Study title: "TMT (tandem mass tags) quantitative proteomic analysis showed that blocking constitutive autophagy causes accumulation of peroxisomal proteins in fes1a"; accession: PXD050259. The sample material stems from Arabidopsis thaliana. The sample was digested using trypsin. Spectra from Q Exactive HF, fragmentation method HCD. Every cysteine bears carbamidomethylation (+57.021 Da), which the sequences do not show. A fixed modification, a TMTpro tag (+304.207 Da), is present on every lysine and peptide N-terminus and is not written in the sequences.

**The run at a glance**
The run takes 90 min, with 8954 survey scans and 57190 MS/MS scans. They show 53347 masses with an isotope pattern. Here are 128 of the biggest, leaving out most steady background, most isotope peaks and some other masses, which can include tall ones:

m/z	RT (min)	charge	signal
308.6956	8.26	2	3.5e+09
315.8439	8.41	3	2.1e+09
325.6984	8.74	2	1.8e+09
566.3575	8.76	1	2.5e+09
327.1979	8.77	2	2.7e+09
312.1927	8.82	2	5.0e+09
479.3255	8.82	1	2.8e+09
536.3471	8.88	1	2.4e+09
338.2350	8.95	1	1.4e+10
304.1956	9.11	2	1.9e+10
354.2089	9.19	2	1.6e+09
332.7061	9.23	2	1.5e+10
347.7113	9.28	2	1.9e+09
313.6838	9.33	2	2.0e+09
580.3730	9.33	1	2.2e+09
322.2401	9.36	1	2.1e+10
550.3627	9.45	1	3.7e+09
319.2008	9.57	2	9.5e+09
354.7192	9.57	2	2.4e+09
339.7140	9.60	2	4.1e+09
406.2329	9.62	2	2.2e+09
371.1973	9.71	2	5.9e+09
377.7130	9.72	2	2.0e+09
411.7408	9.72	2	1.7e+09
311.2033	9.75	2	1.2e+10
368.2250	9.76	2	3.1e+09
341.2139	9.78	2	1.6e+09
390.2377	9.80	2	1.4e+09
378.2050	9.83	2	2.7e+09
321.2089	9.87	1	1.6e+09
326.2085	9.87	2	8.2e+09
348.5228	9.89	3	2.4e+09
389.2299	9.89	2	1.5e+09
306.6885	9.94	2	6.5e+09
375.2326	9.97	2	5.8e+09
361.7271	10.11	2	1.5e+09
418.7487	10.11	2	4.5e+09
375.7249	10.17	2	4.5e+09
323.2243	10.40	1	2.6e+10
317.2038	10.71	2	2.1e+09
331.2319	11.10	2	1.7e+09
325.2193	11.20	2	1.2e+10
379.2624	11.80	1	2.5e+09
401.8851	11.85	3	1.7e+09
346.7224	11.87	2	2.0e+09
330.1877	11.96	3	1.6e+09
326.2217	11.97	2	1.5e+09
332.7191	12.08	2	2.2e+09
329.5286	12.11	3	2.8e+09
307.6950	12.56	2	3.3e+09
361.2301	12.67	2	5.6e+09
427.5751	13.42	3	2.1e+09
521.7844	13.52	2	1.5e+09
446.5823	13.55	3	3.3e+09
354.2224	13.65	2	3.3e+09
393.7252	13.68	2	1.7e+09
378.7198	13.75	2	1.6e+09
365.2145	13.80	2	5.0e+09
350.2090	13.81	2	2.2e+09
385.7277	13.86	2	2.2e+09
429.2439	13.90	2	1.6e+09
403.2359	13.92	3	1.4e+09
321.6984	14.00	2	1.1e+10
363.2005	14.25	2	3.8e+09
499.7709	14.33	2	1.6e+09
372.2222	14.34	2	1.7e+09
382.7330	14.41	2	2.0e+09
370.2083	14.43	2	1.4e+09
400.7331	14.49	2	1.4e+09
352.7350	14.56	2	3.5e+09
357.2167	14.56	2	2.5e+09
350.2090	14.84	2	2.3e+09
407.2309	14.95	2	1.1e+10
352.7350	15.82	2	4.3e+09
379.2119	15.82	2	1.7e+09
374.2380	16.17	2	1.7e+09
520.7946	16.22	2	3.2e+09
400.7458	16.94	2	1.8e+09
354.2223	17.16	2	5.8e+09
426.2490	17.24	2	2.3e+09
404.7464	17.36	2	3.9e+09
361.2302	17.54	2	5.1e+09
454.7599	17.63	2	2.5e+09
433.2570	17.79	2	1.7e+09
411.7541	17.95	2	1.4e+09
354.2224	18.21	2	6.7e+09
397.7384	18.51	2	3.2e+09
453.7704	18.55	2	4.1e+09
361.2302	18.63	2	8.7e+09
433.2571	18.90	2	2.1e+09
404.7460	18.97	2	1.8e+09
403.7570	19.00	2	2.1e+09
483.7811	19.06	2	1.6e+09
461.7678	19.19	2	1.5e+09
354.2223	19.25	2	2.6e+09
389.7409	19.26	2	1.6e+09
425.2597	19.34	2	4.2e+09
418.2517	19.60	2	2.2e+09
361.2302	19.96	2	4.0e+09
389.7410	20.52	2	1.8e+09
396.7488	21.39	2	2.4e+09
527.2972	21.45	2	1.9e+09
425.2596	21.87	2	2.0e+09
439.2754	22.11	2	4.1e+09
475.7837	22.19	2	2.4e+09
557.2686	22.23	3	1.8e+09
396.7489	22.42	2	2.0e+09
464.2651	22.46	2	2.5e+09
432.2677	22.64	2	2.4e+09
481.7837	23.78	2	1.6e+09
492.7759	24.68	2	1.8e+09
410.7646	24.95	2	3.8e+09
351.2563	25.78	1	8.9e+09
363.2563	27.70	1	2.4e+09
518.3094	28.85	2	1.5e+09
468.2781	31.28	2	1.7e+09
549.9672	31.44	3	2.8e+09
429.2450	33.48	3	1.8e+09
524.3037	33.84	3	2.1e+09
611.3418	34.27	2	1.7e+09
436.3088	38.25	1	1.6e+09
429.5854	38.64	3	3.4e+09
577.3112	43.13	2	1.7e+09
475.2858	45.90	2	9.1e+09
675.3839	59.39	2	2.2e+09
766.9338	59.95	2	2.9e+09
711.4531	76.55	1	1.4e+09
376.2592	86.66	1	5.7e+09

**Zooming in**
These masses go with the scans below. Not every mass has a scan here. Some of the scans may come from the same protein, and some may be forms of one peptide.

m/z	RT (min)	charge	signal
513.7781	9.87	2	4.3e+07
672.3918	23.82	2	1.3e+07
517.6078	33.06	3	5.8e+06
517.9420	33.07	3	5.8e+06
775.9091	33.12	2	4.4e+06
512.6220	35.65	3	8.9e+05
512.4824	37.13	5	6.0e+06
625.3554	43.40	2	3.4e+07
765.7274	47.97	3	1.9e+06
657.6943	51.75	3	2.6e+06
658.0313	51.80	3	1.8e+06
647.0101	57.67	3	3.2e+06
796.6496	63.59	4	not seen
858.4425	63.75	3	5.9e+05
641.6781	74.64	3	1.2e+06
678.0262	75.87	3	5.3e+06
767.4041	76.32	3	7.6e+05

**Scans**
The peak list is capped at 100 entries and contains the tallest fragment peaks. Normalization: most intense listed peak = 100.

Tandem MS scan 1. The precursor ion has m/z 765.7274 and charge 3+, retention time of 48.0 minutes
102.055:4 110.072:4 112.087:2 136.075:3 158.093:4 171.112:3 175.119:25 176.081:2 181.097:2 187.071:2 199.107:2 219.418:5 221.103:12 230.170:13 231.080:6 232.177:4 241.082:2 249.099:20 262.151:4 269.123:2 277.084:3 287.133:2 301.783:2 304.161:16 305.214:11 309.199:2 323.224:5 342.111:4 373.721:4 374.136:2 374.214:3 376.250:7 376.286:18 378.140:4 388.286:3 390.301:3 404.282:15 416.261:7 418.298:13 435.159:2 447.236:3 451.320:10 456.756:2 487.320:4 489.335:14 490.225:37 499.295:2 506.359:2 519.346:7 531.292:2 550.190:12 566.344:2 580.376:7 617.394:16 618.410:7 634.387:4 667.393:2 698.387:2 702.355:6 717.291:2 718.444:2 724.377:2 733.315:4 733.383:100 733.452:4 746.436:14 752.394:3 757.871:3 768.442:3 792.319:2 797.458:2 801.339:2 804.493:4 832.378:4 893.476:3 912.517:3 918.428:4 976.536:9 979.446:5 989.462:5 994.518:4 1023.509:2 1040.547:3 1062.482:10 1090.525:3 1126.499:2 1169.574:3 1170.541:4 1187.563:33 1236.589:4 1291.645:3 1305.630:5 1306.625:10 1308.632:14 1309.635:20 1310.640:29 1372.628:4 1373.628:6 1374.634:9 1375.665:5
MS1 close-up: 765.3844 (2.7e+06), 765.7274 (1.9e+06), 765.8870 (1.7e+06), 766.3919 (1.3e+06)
Peak identities: 175.12 (y1) | 374.21 (y3) | 702.36 (y6) | 918.43 (y8) | 989.46 (y9) | 1187.56 (y11) | 376.25 (b1) | 489.34 (b2) | 617.39 (b3) | 746.44 (b4) | 893.48 (b5) | 994.52 (b6) | 158.09 (y1-NH3) | 1170.54 (y11-NH3) | 718.44 (a4) | 102.06 (imm E) | 112.09 (imm R-NH3) | 305.21 (cleaved tag)
Proposed peptide: ALQEM[Oxidation]TIPTASEAQEQAR isolated at M+1 (99%)
Protein: Mitochondrial proton/calcium exchanger protein (LETM1, F4J9G6)

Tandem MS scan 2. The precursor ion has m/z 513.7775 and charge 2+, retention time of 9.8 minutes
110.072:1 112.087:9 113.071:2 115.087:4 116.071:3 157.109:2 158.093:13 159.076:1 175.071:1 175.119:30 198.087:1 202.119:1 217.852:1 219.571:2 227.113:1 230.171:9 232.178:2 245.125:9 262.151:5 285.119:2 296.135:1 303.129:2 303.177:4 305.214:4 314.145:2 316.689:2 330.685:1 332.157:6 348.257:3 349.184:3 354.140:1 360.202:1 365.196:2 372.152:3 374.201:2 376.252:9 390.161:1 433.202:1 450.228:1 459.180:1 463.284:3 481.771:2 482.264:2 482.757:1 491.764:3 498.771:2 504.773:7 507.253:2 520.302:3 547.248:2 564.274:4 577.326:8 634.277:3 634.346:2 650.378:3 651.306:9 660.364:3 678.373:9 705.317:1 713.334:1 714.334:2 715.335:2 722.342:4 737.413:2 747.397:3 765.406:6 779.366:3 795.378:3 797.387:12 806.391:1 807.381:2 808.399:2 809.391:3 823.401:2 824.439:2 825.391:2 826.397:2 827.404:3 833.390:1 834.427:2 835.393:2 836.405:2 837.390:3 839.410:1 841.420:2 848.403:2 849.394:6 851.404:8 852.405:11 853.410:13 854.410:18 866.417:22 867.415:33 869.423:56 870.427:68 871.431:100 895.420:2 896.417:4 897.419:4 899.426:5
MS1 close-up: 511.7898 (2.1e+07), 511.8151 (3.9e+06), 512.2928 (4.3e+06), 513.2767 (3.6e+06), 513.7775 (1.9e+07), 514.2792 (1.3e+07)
Peak identities: 175.12 (y1) | 262.15 (y2) | 349.18 (y3) | 450.23 (y4) | 507.25 (y5) | 564.27 (y6) | 651.31 (y7) | 376.25 (b1) | 463.28 (b2) | 520.30 (b3) | 577.33 (b4) | 678.37 (b5) | 765.41 (b6) | 157.11 (y1-H2O) | 158.09 (y1-NH3) | 245.13 (y2-NH3) | 332.16 (y3-NH3) | 433.20 (y4-NH3) | 547.25 (y6-NH3) | 634.28 (y7-NH3) | 660.36 (b5-H2O) | 747.40 (b6-H2O) | 834.43 (b7-H2O) | 348.26 (a1) | 650.38 (a5) | 737.41 (a6) | 504.77 (prec-H2O^2) | 303.13 (int SGGT) | 112.09 (imm R-NH3) | 305.21 (cleaved tag)
Proposed peptide: ASGGTSSR (99%)
Protein: Guanylate-binding family protein (GBPL3, F4KG14)

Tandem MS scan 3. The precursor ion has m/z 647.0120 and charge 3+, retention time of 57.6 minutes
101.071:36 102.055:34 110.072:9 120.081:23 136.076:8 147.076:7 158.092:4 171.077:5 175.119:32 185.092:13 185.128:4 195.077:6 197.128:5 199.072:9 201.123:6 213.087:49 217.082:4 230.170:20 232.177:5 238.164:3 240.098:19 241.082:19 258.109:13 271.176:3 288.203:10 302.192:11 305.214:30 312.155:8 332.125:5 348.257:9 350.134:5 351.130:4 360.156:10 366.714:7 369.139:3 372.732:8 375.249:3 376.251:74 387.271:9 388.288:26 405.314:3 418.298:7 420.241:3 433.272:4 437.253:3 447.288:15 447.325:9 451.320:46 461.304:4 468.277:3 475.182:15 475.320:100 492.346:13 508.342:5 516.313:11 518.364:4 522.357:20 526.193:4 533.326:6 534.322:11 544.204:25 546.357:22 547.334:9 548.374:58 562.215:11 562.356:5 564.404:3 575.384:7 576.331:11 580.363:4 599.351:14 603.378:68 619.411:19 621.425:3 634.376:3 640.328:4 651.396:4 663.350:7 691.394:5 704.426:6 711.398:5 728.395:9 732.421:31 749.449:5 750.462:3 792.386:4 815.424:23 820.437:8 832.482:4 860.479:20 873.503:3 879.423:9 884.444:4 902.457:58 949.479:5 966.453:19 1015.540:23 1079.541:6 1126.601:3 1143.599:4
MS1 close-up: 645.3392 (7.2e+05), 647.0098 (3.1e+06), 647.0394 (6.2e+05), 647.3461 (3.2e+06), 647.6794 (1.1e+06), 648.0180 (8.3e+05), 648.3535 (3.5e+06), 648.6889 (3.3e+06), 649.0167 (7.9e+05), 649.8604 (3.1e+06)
Peak identities: 175.12 (y1) | 288.20 (y2) | 387.27 (y3) | 516.31 (y4) | 663.35 (y5) | 792.39 (y6) | 879.42 (y7) | 966.45 (y8) | 1079.54 (y9) | 376.25 (b1) | 475.32 (b2) | 603.38 (b3) | 732.42 (b4) | 860.48 (b5) | 158.09 (y1-NH3) | 271.18 (y2-NH3) | 599.35 (y5-CH4SO) | 728.40 (y6-CH4SO) | 815.42 (y7-CH4SO) | 902.46 (y8-CH4SO) | 1015.54 (y9-CH4SO) | 1143.60 (y10-CH4SO) | 348.26 (a1) | 447.33 (a2) | 575.38 (a3) | 704.43 (a4) | 832.48 (a5) | 101.07 (imm Q) | 102.06 (imm E) | 305.21 (cleaved tag)
Proposed peptide: AVQEQLSSEM[Oxidation]EVLR (99%)
Protein: Guanylate-binding family protein (GBPL3, F4KG14)

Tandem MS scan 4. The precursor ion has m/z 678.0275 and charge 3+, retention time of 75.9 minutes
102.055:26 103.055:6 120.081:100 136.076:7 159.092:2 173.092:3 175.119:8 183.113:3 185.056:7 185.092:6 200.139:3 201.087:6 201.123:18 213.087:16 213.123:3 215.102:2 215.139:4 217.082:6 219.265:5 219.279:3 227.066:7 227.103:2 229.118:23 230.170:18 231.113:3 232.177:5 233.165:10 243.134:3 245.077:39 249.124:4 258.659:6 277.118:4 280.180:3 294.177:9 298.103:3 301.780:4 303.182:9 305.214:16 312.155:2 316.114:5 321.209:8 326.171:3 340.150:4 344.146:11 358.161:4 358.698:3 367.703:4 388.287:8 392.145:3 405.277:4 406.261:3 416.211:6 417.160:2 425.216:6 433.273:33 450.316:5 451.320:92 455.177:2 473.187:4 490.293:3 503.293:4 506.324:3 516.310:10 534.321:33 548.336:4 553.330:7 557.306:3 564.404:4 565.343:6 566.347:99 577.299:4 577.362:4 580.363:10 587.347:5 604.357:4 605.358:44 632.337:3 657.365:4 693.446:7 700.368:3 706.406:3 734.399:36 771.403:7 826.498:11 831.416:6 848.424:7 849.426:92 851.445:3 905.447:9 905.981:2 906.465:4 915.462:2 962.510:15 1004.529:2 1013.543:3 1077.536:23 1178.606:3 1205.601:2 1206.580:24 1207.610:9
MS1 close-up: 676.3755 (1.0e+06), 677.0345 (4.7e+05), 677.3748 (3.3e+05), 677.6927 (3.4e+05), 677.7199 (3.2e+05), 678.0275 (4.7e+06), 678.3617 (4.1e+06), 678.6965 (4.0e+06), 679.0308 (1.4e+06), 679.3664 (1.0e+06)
Peak identities: 451.32 (y1) | 566.35 (y2) | 826.50 (y4) | 433.27 (b1) | 534.32 (b2) | 605.36 (b3) | 734.40 (b4) | 849.43 (b5) | 962.51 (b6) | 1077.54 (b7) | 1206.58 (b8) | 548.34 (y2-H2O) | 516.31 (b2-H2O) | 587.35 (b3-H2O) | 831.42 (b5-H2O) | 405.28 (a1) | 506.32 (a2) | 577.36 (a3) | 706.41 (a4) | 173.09 (int TA) | 201.09 (int AE) | 201.12 (int DL-CO) | 217.08 (int ED-CO) | 227.07 (int ED-H2O) | 229.12 (int DL) | 245.08 (int ED) | 249.12 (int EF-CO) | 277.12 (int EF) | 298.10 (int AED-H2O) | 316.11 (int AED) | 340.15 (int EDL-H2O) | 344.15 (int DLD) | 358.16 (int EDL) | 392.15 (int DEF) | 417.16 (int TAED) | 473.19 (int EDLD) | 102.06 (imm E) | 120.08 (imm F) | 305.21 (cleaved tag)
Proposed peptide: QTAEDLDEFLDK (99%)
Protein: Mitochondrial proton/calcium exchanger protein (LETM1, F4J9G6)

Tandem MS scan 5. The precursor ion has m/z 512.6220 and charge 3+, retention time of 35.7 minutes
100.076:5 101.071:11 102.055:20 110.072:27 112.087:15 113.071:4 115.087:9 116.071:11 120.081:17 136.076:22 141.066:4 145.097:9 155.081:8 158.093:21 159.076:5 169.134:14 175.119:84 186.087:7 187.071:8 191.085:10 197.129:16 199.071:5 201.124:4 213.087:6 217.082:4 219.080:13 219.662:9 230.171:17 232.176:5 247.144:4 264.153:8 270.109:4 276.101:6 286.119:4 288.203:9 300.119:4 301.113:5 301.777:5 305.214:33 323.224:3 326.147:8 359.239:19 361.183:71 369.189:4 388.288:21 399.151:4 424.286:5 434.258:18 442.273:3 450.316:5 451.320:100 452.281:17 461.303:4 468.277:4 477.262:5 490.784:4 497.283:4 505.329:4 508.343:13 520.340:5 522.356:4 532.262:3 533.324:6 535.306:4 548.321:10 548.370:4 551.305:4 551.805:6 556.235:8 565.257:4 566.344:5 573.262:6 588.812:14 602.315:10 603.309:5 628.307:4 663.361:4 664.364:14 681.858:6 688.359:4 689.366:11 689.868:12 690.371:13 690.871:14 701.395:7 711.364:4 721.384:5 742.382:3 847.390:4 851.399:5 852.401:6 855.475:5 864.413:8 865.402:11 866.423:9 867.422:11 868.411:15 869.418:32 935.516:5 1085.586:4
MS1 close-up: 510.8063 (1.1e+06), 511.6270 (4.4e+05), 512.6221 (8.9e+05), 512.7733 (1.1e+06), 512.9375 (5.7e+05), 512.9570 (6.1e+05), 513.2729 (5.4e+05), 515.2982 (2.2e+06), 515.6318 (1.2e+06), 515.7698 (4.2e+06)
Peak identities: 175.12 (y1) | 288.20 (y2) | 359.24 (y3) | 603.31 (y5) | 551.31 (y9^2) | 434.26 (b1) | 535.31 (b2) | 663.36 (b3) | 588.81 (b7^2) | 158.09 (y1-NH3) | 742.38 (y6-NH3) | 855.48 (y7-NH3) | 101.07 (imm Q) | 102.06 (imm E) | 112.09 (imm R-NH3) | 305.21 (cleaved tag) | 551.81 (y9^2 iso1) | 664.36 (b3 iso1)
Proposed peptide: ETQLREDALR isolated at M+1 (99%)
Protein: Guanylate-binding family protein (GBPL3, F4KG14)

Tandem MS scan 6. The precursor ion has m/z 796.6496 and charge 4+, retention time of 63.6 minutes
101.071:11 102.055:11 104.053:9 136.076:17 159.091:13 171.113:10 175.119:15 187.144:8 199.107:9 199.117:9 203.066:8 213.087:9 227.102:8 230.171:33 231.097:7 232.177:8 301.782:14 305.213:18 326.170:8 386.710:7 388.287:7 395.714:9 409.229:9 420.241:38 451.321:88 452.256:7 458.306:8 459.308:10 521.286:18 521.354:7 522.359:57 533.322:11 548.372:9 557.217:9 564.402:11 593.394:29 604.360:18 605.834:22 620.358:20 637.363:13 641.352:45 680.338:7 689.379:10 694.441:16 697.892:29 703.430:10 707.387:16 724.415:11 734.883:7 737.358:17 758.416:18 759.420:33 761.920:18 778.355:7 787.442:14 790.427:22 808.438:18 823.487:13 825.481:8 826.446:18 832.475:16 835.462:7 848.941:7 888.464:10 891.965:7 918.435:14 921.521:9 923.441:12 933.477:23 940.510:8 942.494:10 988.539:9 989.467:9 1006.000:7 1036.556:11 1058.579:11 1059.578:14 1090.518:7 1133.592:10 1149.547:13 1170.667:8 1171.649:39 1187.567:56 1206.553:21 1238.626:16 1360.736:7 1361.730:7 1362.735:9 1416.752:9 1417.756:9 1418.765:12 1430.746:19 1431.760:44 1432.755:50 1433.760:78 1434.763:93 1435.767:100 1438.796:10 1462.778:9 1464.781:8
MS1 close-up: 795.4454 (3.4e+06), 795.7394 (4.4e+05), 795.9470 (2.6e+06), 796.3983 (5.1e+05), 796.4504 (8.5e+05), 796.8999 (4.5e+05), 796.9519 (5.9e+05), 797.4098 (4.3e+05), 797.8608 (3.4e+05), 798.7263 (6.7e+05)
Peak identities: 175.12 (y1) | 918.44 (y8) | 989.47 (y9) | 1090.52 (y10) | 1187.57 (y11) | 778.36 (b5) | 605.83 (b6^2) | 641.35 (b7^2) | 697.89 (b8^2) | 761.92 (b9^2) | 826.45 (b10^2) | 891.97 (b11^2) | 942.49 (b12^2) | 1133.59 (b16^2) | 689.38 (b8-NH3^2) | 933.48 (b12-H2O^2) | 101.07 (imm Q) | 102.06 (imm E) | 104.05 (imm M) | 305.21 (cleaved tag)
Proposed peptide: GGDEDKALQEMTIPTASEAQEQAR (90%)
Protein: Mitochondrial proton/calcium exchanger protein (LETM1, F4J9G6)
Likely also present: TDVSTLDSDVSSSSNGVSEADMTAAK, 4+, precursor 796.39. Ions: 451.32 (y1) | 522.36 (y2) | 593.39 (y3) | 620.36 (b3) | 694.44 (y4) | 707.39 (b4) | 808.44 (b5) | 825.48 (y5) | 921.52 (b6) | 940.51 (y6) | 1036.56 (b7)

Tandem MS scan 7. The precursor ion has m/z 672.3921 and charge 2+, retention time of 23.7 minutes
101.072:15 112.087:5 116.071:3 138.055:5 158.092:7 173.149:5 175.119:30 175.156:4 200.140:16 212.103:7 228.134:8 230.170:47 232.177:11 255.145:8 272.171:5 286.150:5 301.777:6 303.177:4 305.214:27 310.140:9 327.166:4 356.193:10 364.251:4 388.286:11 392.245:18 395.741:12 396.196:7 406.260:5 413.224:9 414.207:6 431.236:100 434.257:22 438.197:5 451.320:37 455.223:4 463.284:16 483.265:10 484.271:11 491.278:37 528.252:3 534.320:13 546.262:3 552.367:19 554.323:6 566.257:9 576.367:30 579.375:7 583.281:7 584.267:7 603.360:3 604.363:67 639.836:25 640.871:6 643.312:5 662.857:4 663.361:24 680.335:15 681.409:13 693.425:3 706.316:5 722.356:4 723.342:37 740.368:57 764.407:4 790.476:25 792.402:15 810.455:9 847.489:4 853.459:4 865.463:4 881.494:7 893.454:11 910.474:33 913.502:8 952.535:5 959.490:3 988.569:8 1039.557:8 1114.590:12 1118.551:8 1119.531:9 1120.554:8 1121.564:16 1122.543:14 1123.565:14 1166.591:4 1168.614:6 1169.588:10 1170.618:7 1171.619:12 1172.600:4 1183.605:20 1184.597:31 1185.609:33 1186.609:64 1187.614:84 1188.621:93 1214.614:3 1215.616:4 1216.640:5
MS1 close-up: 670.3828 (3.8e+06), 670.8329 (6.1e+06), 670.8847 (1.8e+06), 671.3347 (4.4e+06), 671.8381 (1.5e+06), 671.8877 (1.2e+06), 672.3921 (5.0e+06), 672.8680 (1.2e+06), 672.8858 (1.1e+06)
Peak identities: 451.32 (y1) | 552.37 (y2) | 681.41 (y3) | 810.46 (y4) | 881.49 (y5) | 952.54 (y6) | 392.25 (b1) | 463.28 (b2) | 534.32 (b3) | 663.36 (b4) | 792.40 (b5) | 893.45 (b6) | 364.25 (a1) | 764.41 (a5) | 865.46 (a6) | 305.21 (cleaved tag)
Proposed peptide: SAAEETK (90%)
Protein: Guanylate-binding family protein (GBPL3, F4KG14)
Likely also present: EGIPPDQQR, 2+, precursor 672.37. Ions: 175.12 (y1) | 303.18 (y2) | 431.24 (y3) | 491.28 (b2) | 546.26 (y4) | 604.36 (b3) | 643.31 (y5) | 740.37 (y6) | 910.47 (y8)

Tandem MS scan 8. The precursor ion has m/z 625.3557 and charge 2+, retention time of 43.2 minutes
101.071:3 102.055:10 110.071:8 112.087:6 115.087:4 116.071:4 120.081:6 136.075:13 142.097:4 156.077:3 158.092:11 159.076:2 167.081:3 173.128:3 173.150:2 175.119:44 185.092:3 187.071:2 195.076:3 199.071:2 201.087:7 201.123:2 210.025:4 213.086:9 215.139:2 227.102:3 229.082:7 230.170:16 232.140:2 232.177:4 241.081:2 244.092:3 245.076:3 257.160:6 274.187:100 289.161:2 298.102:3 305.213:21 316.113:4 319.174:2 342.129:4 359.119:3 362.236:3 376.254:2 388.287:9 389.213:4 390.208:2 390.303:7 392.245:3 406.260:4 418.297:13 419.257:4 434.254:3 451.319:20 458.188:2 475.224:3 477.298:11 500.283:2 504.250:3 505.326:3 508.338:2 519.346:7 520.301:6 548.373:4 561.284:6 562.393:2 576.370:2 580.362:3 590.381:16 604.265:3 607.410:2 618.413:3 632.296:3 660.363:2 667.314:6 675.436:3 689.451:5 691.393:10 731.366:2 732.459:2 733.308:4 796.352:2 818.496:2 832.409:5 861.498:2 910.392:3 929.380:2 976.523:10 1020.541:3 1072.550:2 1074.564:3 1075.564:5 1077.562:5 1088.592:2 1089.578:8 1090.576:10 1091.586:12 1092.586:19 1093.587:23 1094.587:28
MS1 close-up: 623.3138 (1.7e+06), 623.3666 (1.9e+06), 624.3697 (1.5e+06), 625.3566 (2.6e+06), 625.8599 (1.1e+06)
Peak identities: 175.12 (y1) | 274.19 (y2) | 389.21 (y3) | 632.30 (y6) | 731.37 (y7) | 832.41 (y8) | 418.30 (b1) | 519.35 (b2) | 618.41 (b3) | 675.44 (b4) | 732.46 (b5) | 861.50 (b6) | 976.52 (b7) | 158.09 (y1-NH3) | 257.16 (y2-NH3) | 390.30 (a1) | 244.09 (int GGE) | 359.12 (int GGED) | 102.06 (imm E) | 112.09 (imm R-NH3) | 305.21 (cleaved tag)
Proposed peptide: ITVGGEDVR (99%)
Protein: ABC transporter B family member 28 (ABCB28, Q8LPQ6)

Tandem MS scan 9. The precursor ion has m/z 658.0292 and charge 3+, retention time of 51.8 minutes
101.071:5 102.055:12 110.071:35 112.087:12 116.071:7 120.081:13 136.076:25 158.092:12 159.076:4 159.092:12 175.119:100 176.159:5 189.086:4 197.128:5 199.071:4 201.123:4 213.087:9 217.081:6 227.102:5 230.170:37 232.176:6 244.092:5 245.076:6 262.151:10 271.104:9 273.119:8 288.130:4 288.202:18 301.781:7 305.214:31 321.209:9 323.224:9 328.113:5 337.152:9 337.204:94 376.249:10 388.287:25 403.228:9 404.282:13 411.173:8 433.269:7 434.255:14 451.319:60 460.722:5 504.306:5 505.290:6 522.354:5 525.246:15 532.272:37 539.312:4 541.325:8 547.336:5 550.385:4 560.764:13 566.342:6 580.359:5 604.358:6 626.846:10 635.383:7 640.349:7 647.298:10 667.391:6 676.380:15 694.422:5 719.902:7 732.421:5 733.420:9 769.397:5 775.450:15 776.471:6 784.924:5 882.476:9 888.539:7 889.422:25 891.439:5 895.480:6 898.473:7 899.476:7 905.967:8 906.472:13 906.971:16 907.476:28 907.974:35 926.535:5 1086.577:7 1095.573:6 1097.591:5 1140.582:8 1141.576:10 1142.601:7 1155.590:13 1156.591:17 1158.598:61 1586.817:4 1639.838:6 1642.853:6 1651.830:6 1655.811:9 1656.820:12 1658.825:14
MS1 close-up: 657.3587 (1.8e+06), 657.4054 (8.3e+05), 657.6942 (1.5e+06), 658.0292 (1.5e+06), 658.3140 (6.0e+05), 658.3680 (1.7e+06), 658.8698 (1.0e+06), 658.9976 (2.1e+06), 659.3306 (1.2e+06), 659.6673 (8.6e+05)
Peak identities: 175.12 (y1) | 403.23 (y3) | 532.27 (y4) | 647.30 (y5) | 889.42 (y7) | 769.40 (y10^2) | 433.27 (b1) | 541.33 (b4^2) | 719.90 (b7^2) | 898.47 (b10^2) | 158.09 (y1-NH3) | 273.12 (y2-NH3) | 101.07 (imm Q) | 102.06 (imm E) | 112.09 (imm R-NH3) | 305.21 (cleaved tag)
Proposed peptide: QKTDLEDELDR isolated at M+2 (99%)
Protein: Guanylate-binding family protein (GBPL3, F4KG14)

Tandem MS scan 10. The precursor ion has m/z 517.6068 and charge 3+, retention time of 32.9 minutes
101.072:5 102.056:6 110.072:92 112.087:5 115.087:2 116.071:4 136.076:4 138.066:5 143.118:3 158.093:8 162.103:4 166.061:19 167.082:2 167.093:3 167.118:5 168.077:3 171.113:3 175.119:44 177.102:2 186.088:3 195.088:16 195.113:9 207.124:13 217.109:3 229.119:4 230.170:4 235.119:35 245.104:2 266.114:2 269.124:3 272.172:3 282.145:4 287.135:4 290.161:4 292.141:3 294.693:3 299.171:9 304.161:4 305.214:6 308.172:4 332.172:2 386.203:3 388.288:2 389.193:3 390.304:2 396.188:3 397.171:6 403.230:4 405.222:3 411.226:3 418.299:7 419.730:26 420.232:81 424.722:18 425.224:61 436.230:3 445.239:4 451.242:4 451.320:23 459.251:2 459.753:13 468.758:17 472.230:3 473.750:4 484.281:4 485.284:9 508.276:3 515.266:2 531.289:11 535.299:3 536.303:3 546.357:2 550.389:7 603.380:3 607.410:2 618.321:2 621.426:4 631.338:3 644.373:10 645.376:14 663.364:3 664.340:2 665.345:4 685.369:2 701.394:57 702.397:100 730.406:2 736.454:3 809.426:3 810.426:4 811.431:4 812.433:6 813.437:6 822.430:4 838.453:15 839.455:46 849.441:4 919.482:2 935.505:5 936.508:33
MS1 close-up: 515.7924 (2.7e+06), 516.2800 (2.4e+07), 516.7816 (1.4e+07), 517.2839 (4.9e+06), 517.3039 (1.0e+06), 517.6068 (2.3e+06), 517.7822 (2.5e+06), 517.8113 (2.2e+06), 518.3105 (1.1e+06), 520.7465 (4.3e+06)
Peak identities: 175.12 (y1) | 304.16 (y2) | 531.29 (y4) | 618.32 (y5) | 418.30 (b1) | 546.36 (b2) | 603.38 (b3) | 158.09 (y1-NH3) | 287.14 (y2-NH3) | 390.30 (a1) | 101.07 (imm Q) | 102.06 (imm E) | 112.09 (imm R-NH3) | 305.21 (cleaved tag)
Proposed peptide: LQGENSSLNER (90%)
Protein: Guanylate-binding family protein (GBPL3, F4KG14)

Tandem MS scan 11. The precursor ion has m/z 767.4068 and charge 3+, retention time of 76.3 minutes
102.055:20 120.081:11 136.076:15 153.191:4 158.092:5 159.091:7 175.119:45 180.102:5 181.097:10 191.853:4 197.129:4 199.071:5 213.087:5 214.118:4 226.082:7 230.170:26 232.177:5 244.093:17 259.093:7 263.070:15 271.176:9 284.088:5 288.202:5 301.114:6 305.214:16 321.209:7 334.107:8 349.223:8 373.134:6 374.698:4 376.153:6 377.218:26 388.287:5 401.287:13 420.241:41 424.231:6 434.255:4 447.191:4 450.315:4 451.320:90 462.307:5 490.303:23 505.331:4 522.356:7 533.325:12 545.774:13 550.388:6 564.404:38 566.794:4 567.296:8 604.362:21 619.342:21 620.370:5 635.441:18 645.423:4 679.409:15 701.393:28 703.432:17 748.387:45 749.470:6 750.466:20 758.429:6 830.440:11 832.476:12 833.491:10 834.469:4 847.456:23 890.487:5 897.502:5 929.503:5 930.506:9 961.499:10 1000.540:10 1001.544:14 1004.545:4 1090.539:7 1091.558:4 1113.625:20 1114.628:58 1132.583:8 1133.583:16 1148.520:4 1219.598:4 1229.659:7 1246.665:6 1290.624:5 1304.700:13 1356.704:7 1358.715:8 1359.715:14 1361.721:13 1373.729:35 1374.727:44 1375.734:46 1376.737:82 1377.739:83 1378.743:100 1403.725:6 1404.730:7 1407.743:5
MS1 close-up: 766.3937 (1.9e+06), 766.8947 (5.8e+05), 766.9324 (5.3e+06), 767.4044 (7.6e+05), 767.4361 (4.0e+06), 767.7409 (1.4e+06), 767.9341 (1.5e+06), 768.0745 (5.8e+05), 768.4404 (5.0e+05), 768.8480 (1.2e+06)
Peak identities: nothing assigned
Proposed peptide: not identified
Seems to contain ions of: DLAVEGNEIIR, 2+, precursor 766.93. Ions: 175.12 (y1) | 288.20 (y2) | 401.29 (y3) | 533.33 (b2) | 604.36 (b3) | 701.39 (y6) | 703.43 (b4) | 830.44 (y7) | 832.48 (b5) | 929.50 (y8) | 1000.54 (y9) | 1113.63 (y10) | 1132.58 (b8)

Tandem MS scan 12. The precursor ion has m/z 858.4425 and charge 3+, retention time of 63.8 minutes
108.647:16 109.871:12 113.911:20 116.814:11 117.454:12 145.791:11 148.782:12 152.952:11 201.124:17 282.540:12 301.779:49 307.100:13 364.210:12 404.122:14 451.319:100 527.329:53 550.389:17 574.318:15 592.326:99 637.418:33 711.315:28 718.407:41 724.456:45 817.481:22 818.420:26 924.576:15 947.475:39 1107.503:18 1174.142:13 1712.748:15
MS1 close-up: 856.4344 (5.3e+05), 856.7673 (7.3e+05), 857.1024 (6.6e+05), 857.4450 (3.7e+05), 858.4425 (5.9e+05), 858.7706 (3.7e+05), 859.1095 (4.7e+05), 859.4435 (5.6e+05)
Peak identities: 451.32 (y1) | 550.39 (y2) | 637.42 (y3) | 724.46 (y4) | 924.58 (y6) | 592.33 (b3) | 818.42 (b5) | 947.48 (b6) | 1107.50 (b7) | 574.32 (b3-H2O) | 201.12 (int SL) | 404.12 (int CDQ)
Proposed peptide: EASPEECDQAVESLSSVK (90%)
Protein: Mitochondrial proton/calcium exchanger protein (LETM1, F4J9G6)

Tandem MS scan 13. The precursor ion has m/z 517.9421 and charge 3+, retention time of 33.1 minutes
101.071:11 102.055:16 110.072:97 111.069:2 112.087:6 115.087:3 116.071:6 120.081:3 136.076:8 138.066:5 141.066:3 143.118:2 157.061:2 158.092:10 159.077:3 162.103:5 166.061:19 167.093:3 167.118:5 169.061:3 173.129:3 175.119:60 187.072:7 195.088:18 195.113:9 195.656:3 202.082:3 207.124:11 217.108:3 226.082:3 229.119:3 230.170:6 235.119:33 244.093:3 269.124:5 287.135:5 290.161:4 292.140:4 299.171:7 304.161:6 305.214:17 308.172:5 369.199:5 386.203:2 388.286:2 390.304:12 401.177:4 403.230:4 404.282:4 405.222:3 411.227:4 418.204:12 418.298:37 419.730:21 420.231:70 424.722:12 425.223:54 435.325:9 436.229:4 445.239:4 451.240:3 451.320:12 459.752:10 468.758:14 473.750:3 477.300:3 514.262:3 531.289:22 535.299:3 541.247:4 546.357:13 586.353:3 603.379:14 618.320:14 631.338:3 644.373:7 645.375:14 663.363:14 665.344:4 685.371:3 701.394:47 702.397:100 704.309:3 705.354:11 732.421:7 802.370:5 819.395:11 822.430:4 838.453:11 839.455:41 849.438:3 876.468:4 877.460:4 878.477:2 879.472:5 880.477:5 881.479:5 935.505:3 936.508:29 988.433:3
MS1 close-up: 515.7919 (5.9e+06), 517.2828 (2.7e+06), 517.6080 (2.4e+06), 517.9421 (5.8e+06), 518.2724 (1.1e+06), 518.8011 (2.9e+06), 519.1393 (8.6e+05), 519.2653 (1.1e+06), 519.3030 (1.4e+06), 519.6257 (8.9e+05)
Peak identities: 175.12 (y1) | 304.16 (y2) | 418.20 (y3) | 531.29 (y4) | 618.32 (y5) | 705.35 (y6) | 819.40 (y7) | 418.30 (b1) | 546.36 (b2) | 603.38 (b3) | 732.42 (b4) | 158.09 (y1-NH3) | 287.14 (y2-NH3) | 401.18 (y3-NH3) | 514.26 (y4-NH3) | 802.37 (y7-NH3) | 988.43 (y9-NH3) | 586.35 (b3-NH3) | 390.30 (a1) | 101.07 (imm Q) | 102.06 (imm E) | 112.09 (imm R-NH3) | 305.21 (cleaved tag)
Proposed peptide: LQGENSSLNER isolated at M+1 (99%)
Protein: Guanylate-binding family protein (GBPL3, F4KG14)

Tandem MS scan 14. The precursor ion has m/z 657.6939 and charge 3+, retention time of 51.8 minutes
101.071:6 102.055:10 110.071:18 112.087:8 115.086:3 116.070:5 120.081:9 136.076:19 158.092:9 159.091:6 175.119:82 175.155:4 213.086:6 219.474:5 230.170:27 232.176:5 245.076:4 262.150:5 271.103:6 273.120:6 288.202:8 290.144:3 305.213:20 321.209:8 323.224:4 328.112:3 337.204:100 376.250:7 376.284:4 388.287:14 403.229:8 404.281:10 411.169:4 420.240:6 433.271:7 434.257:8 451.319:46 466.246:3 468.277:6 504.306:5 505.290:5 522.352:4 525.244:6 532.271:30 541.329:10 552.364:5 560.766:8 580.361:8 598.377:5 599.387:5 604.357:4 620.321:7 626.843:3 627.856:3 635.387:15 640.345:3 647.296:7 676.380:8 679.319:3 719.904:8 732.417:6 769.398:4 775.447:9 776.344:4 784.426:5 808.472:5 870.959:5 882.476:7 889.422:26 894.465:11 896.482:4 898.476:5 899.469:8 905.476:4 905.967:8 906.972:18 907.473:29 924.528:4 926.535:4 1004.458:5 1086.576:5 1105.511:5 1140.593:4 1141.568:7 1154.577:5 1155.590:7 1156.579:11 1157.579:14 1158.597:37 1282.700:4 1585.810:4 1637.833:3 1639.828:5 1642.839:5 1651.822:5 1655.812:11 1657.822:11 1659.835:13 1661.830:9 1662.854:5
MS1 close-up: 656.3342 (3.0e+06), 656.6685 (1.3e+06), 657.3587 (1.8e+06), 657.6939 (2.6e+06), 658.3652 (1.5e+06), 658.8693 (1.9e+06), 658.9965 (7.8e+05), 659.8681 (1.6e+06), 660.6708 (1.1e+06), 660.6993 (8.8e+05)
Peak identities: 175.12 (y1) | 290.14 (y2) | 403.23 (y3) | 532.27 (y4) | 647.30 (y5) | 776.34 (y6) | 889.42 (y7) | 1004.46 (y8) | 1105.51 (y9) | 769.40 (y10^2) | 433.27 (b1) | 541.33 (b4^2) | 719.90 (b7^2) | 784.43 (b8^2) | 898.48 (b10^2) | 158.09 (y1-NH3) | 273.12 (y2-NH3) | 101.07 (imm Q) | 102.06 (imm E) | 112.09 (imm R-NH3) | 305.21 (cleaved tag)
Proposed peptide: QKTDLEDELDR isolated at M+1 (99%)
Protein: Guanylate-binding family protein (GBPL3, F4KG14)

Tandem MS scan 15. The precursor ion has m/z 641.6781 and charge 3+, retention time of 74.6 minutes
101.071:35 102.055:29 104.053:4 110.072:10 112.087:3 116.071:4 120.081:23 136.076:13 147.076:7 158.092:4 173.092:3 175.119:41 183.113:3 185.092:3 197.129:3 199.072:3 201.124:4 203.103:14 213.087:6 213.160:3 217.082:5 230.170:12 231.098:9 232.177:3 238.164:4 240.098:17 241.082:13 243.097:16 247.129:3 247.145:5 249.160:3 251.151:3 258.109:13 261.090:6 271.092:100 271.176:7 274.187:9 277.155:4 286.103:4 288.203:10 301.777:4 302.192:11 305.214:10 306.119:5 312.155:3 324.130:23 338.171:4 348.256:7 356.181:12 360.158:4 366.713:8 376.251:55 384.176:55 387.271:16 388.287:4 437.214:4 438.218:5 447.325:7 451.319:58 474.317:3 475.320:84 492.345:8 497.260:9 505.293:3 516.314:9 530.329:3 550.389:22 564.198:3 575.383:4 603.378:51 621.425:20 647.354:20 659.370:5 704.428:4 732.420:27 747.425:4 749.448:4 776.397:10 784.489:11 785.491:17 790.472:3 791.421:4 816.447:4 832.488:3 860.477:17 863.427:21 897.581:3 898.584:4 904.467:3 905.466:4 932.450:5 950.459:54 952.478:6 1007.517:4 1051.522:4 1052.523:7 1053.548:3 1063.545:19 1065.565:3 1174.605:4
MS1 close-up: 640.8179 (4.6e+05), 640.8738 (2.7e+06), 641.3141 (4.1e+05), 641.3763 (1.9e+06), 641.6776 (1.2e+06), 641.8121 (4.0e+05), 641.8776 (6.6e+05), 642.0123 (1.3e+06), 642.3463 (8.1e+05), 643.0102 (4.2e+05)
Compared with scan 3, the neutral mass is about 16.00 Da lighter. Recurring here: that scan's b2, b3, b4, b5, y1, y2, y3 and y4. Moved by the same mass: that scan's y5 to 647.35, y6 to 776.40, y7 to 863.43, y8 to 950.46, y9 to 1063.55.
Peak identities: 175.12 (y1) | 288.20 (y2) | 387.27 (y3) | 516.31 (y4) | 647.35 (y5) | 776.40 (y6) | 863.43 (y7) | 950.46 (y8) | 1063.55 (y9) | 376.25 (b1) | 475.32 (b2) | 603.38 (b3) | 732.42 (b4) | 860.48 (b5) | 158.09 (y1-NH3) | 271.18 (y2-NH3) | 932.45 (y8-H2O) | 348.26 (a1) | 447.33 (a2) | 575.38 (a3) | 704.43 (a4) | 832.49 (a5) | 360.16 (int MEV) | 101.07 (imm Q) | 102.06 (imm E) | 104.05 (imm M) | 112.09 (imm R-NH3) | 305.21 (cleaved tag)
Proposed peptide: AVQEQLSSEMEVLR (99%)
Protein: Guanylate-binding family protein (GBPL3, F4KG14)

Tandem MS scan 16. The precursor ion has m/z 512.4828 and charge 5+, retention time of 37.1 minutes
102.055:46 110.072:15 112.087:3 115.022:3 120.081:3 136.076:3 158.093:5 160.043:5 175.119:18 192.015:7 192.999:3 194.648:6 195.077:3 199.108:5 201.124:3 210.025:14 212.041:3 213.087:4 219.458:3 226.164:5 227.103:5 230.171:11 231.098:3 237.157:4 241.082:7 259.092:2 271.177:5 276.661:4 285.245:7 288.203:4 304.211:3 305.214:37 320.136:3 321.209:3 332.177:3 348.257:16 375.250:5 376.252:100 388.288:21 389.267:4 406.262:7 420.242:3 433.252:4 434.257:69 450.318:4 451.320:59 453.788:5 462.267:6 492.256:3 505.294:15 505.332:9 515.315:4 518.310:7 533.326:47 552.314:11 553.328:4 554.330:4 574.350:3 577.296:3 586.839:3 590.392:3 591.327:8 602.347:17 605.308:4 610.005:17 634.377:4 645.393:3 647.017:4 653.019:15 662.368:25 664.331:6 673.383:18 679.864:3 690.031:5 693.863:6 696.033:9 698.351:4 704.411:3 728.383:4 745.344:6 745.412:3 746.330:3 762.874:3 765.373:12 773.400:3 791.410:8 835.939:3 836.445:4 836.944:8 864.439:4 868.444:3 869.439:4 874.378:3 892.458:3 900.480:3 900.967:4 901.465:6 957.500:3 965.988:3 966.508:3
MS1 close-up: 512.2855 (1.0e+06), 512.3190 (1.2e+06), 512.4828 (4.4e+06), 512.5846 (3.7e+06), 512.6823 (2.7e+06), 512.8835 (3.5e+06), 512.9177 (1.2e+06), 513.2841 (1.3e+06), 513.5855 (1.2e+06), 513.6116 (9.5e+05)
Peak identities: 451.32 (y1) | 226.16 (y1^2) | 304.21 (y2^2) | 389.27 (y4^2) | 453.79 (y5^2) | 518.31 (y6^2) | 586.84 (y7^2) | 610.01 (y13^3) | 653.02 (y14^3) | 696.03 (y15^3) | 728.38 (y16^3) | 376.25 (b1) | 602.35 (b3) | 693.86 (b10^2) | 590.39 (y2-NH3) | 348.26 (a1) | 574.35 (a3) | 102.06 (imm E) | 110.07 (imm H) | 112.09 (imm R-NH3) | 305.21 (cleaved tag)
Proposed peptide: APEEGALREEHEEAVRK (99%)
Protein: Guanylate-binding family protein (GBPL3, F4KG14)

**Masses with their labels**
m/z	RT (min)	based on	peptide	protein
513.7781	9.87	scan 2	ASGGTSSR	GBPL3
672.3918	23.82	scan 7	SAAEETK	GBPL3
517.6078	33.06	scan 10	LQGENSSLNER	GBPL3
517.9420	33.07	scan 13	LQGENSSLNER isolated at M+1	GBPL3
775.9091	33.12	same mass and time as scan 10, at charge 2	LQGENSSLNER	GBPL3
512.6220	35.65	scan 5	ETQLREDALR isolated at M+1	GBPL3
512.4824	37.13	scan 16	APEEGALREEHEEAVRK	GBPL3
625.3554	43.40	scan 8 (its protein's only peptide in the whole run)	ITVGGEDVR	ABCB28 (rests on one peptide)
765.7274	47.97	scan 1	ALQEM[Oxidation]TIPTASEAQEQAR isolated at M+1	LETM1
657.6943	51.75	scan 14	QKTDLEDELDR isolated at M+1	GBPL3
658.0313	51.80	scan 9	QKTDLEDELDR isolated at M+2	GBPL3
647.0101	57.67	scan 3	AVQEQLSSEM[Oxidation]EVLR	GBPL3
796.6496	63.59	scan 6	GGDEDKALQEMTIPTASEAQEQAR	LETM1
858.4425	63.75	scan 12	EASPEECDQAVESLSSVK	LETM1
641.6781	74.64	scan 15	AVQEQLSSEMEVLR	GBPL3
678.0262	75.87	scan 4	QTAEDLDEFLDK	LETM1
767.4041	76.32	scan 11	not assigned	-

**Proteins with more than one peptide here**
- Scans 1, 4, 6 and 12: 4 peptides of Mitochondrial proton/calcium exchanger protein (LETM1, F4J9G6). These scans cover residues 136-153, 336-347 and 548-571 of its 760 residues.
- Scans 2, 3, 5, 7, 9, 10, 13, 14, 15 and 16: 7 peptides of Guanylate-binding family protein (GBPL3, F4KG14). These scans cover residues 191-198, 374-390, 568-578, 609-622, 641-647, 677-686 and 846-856 of its 1082 residues.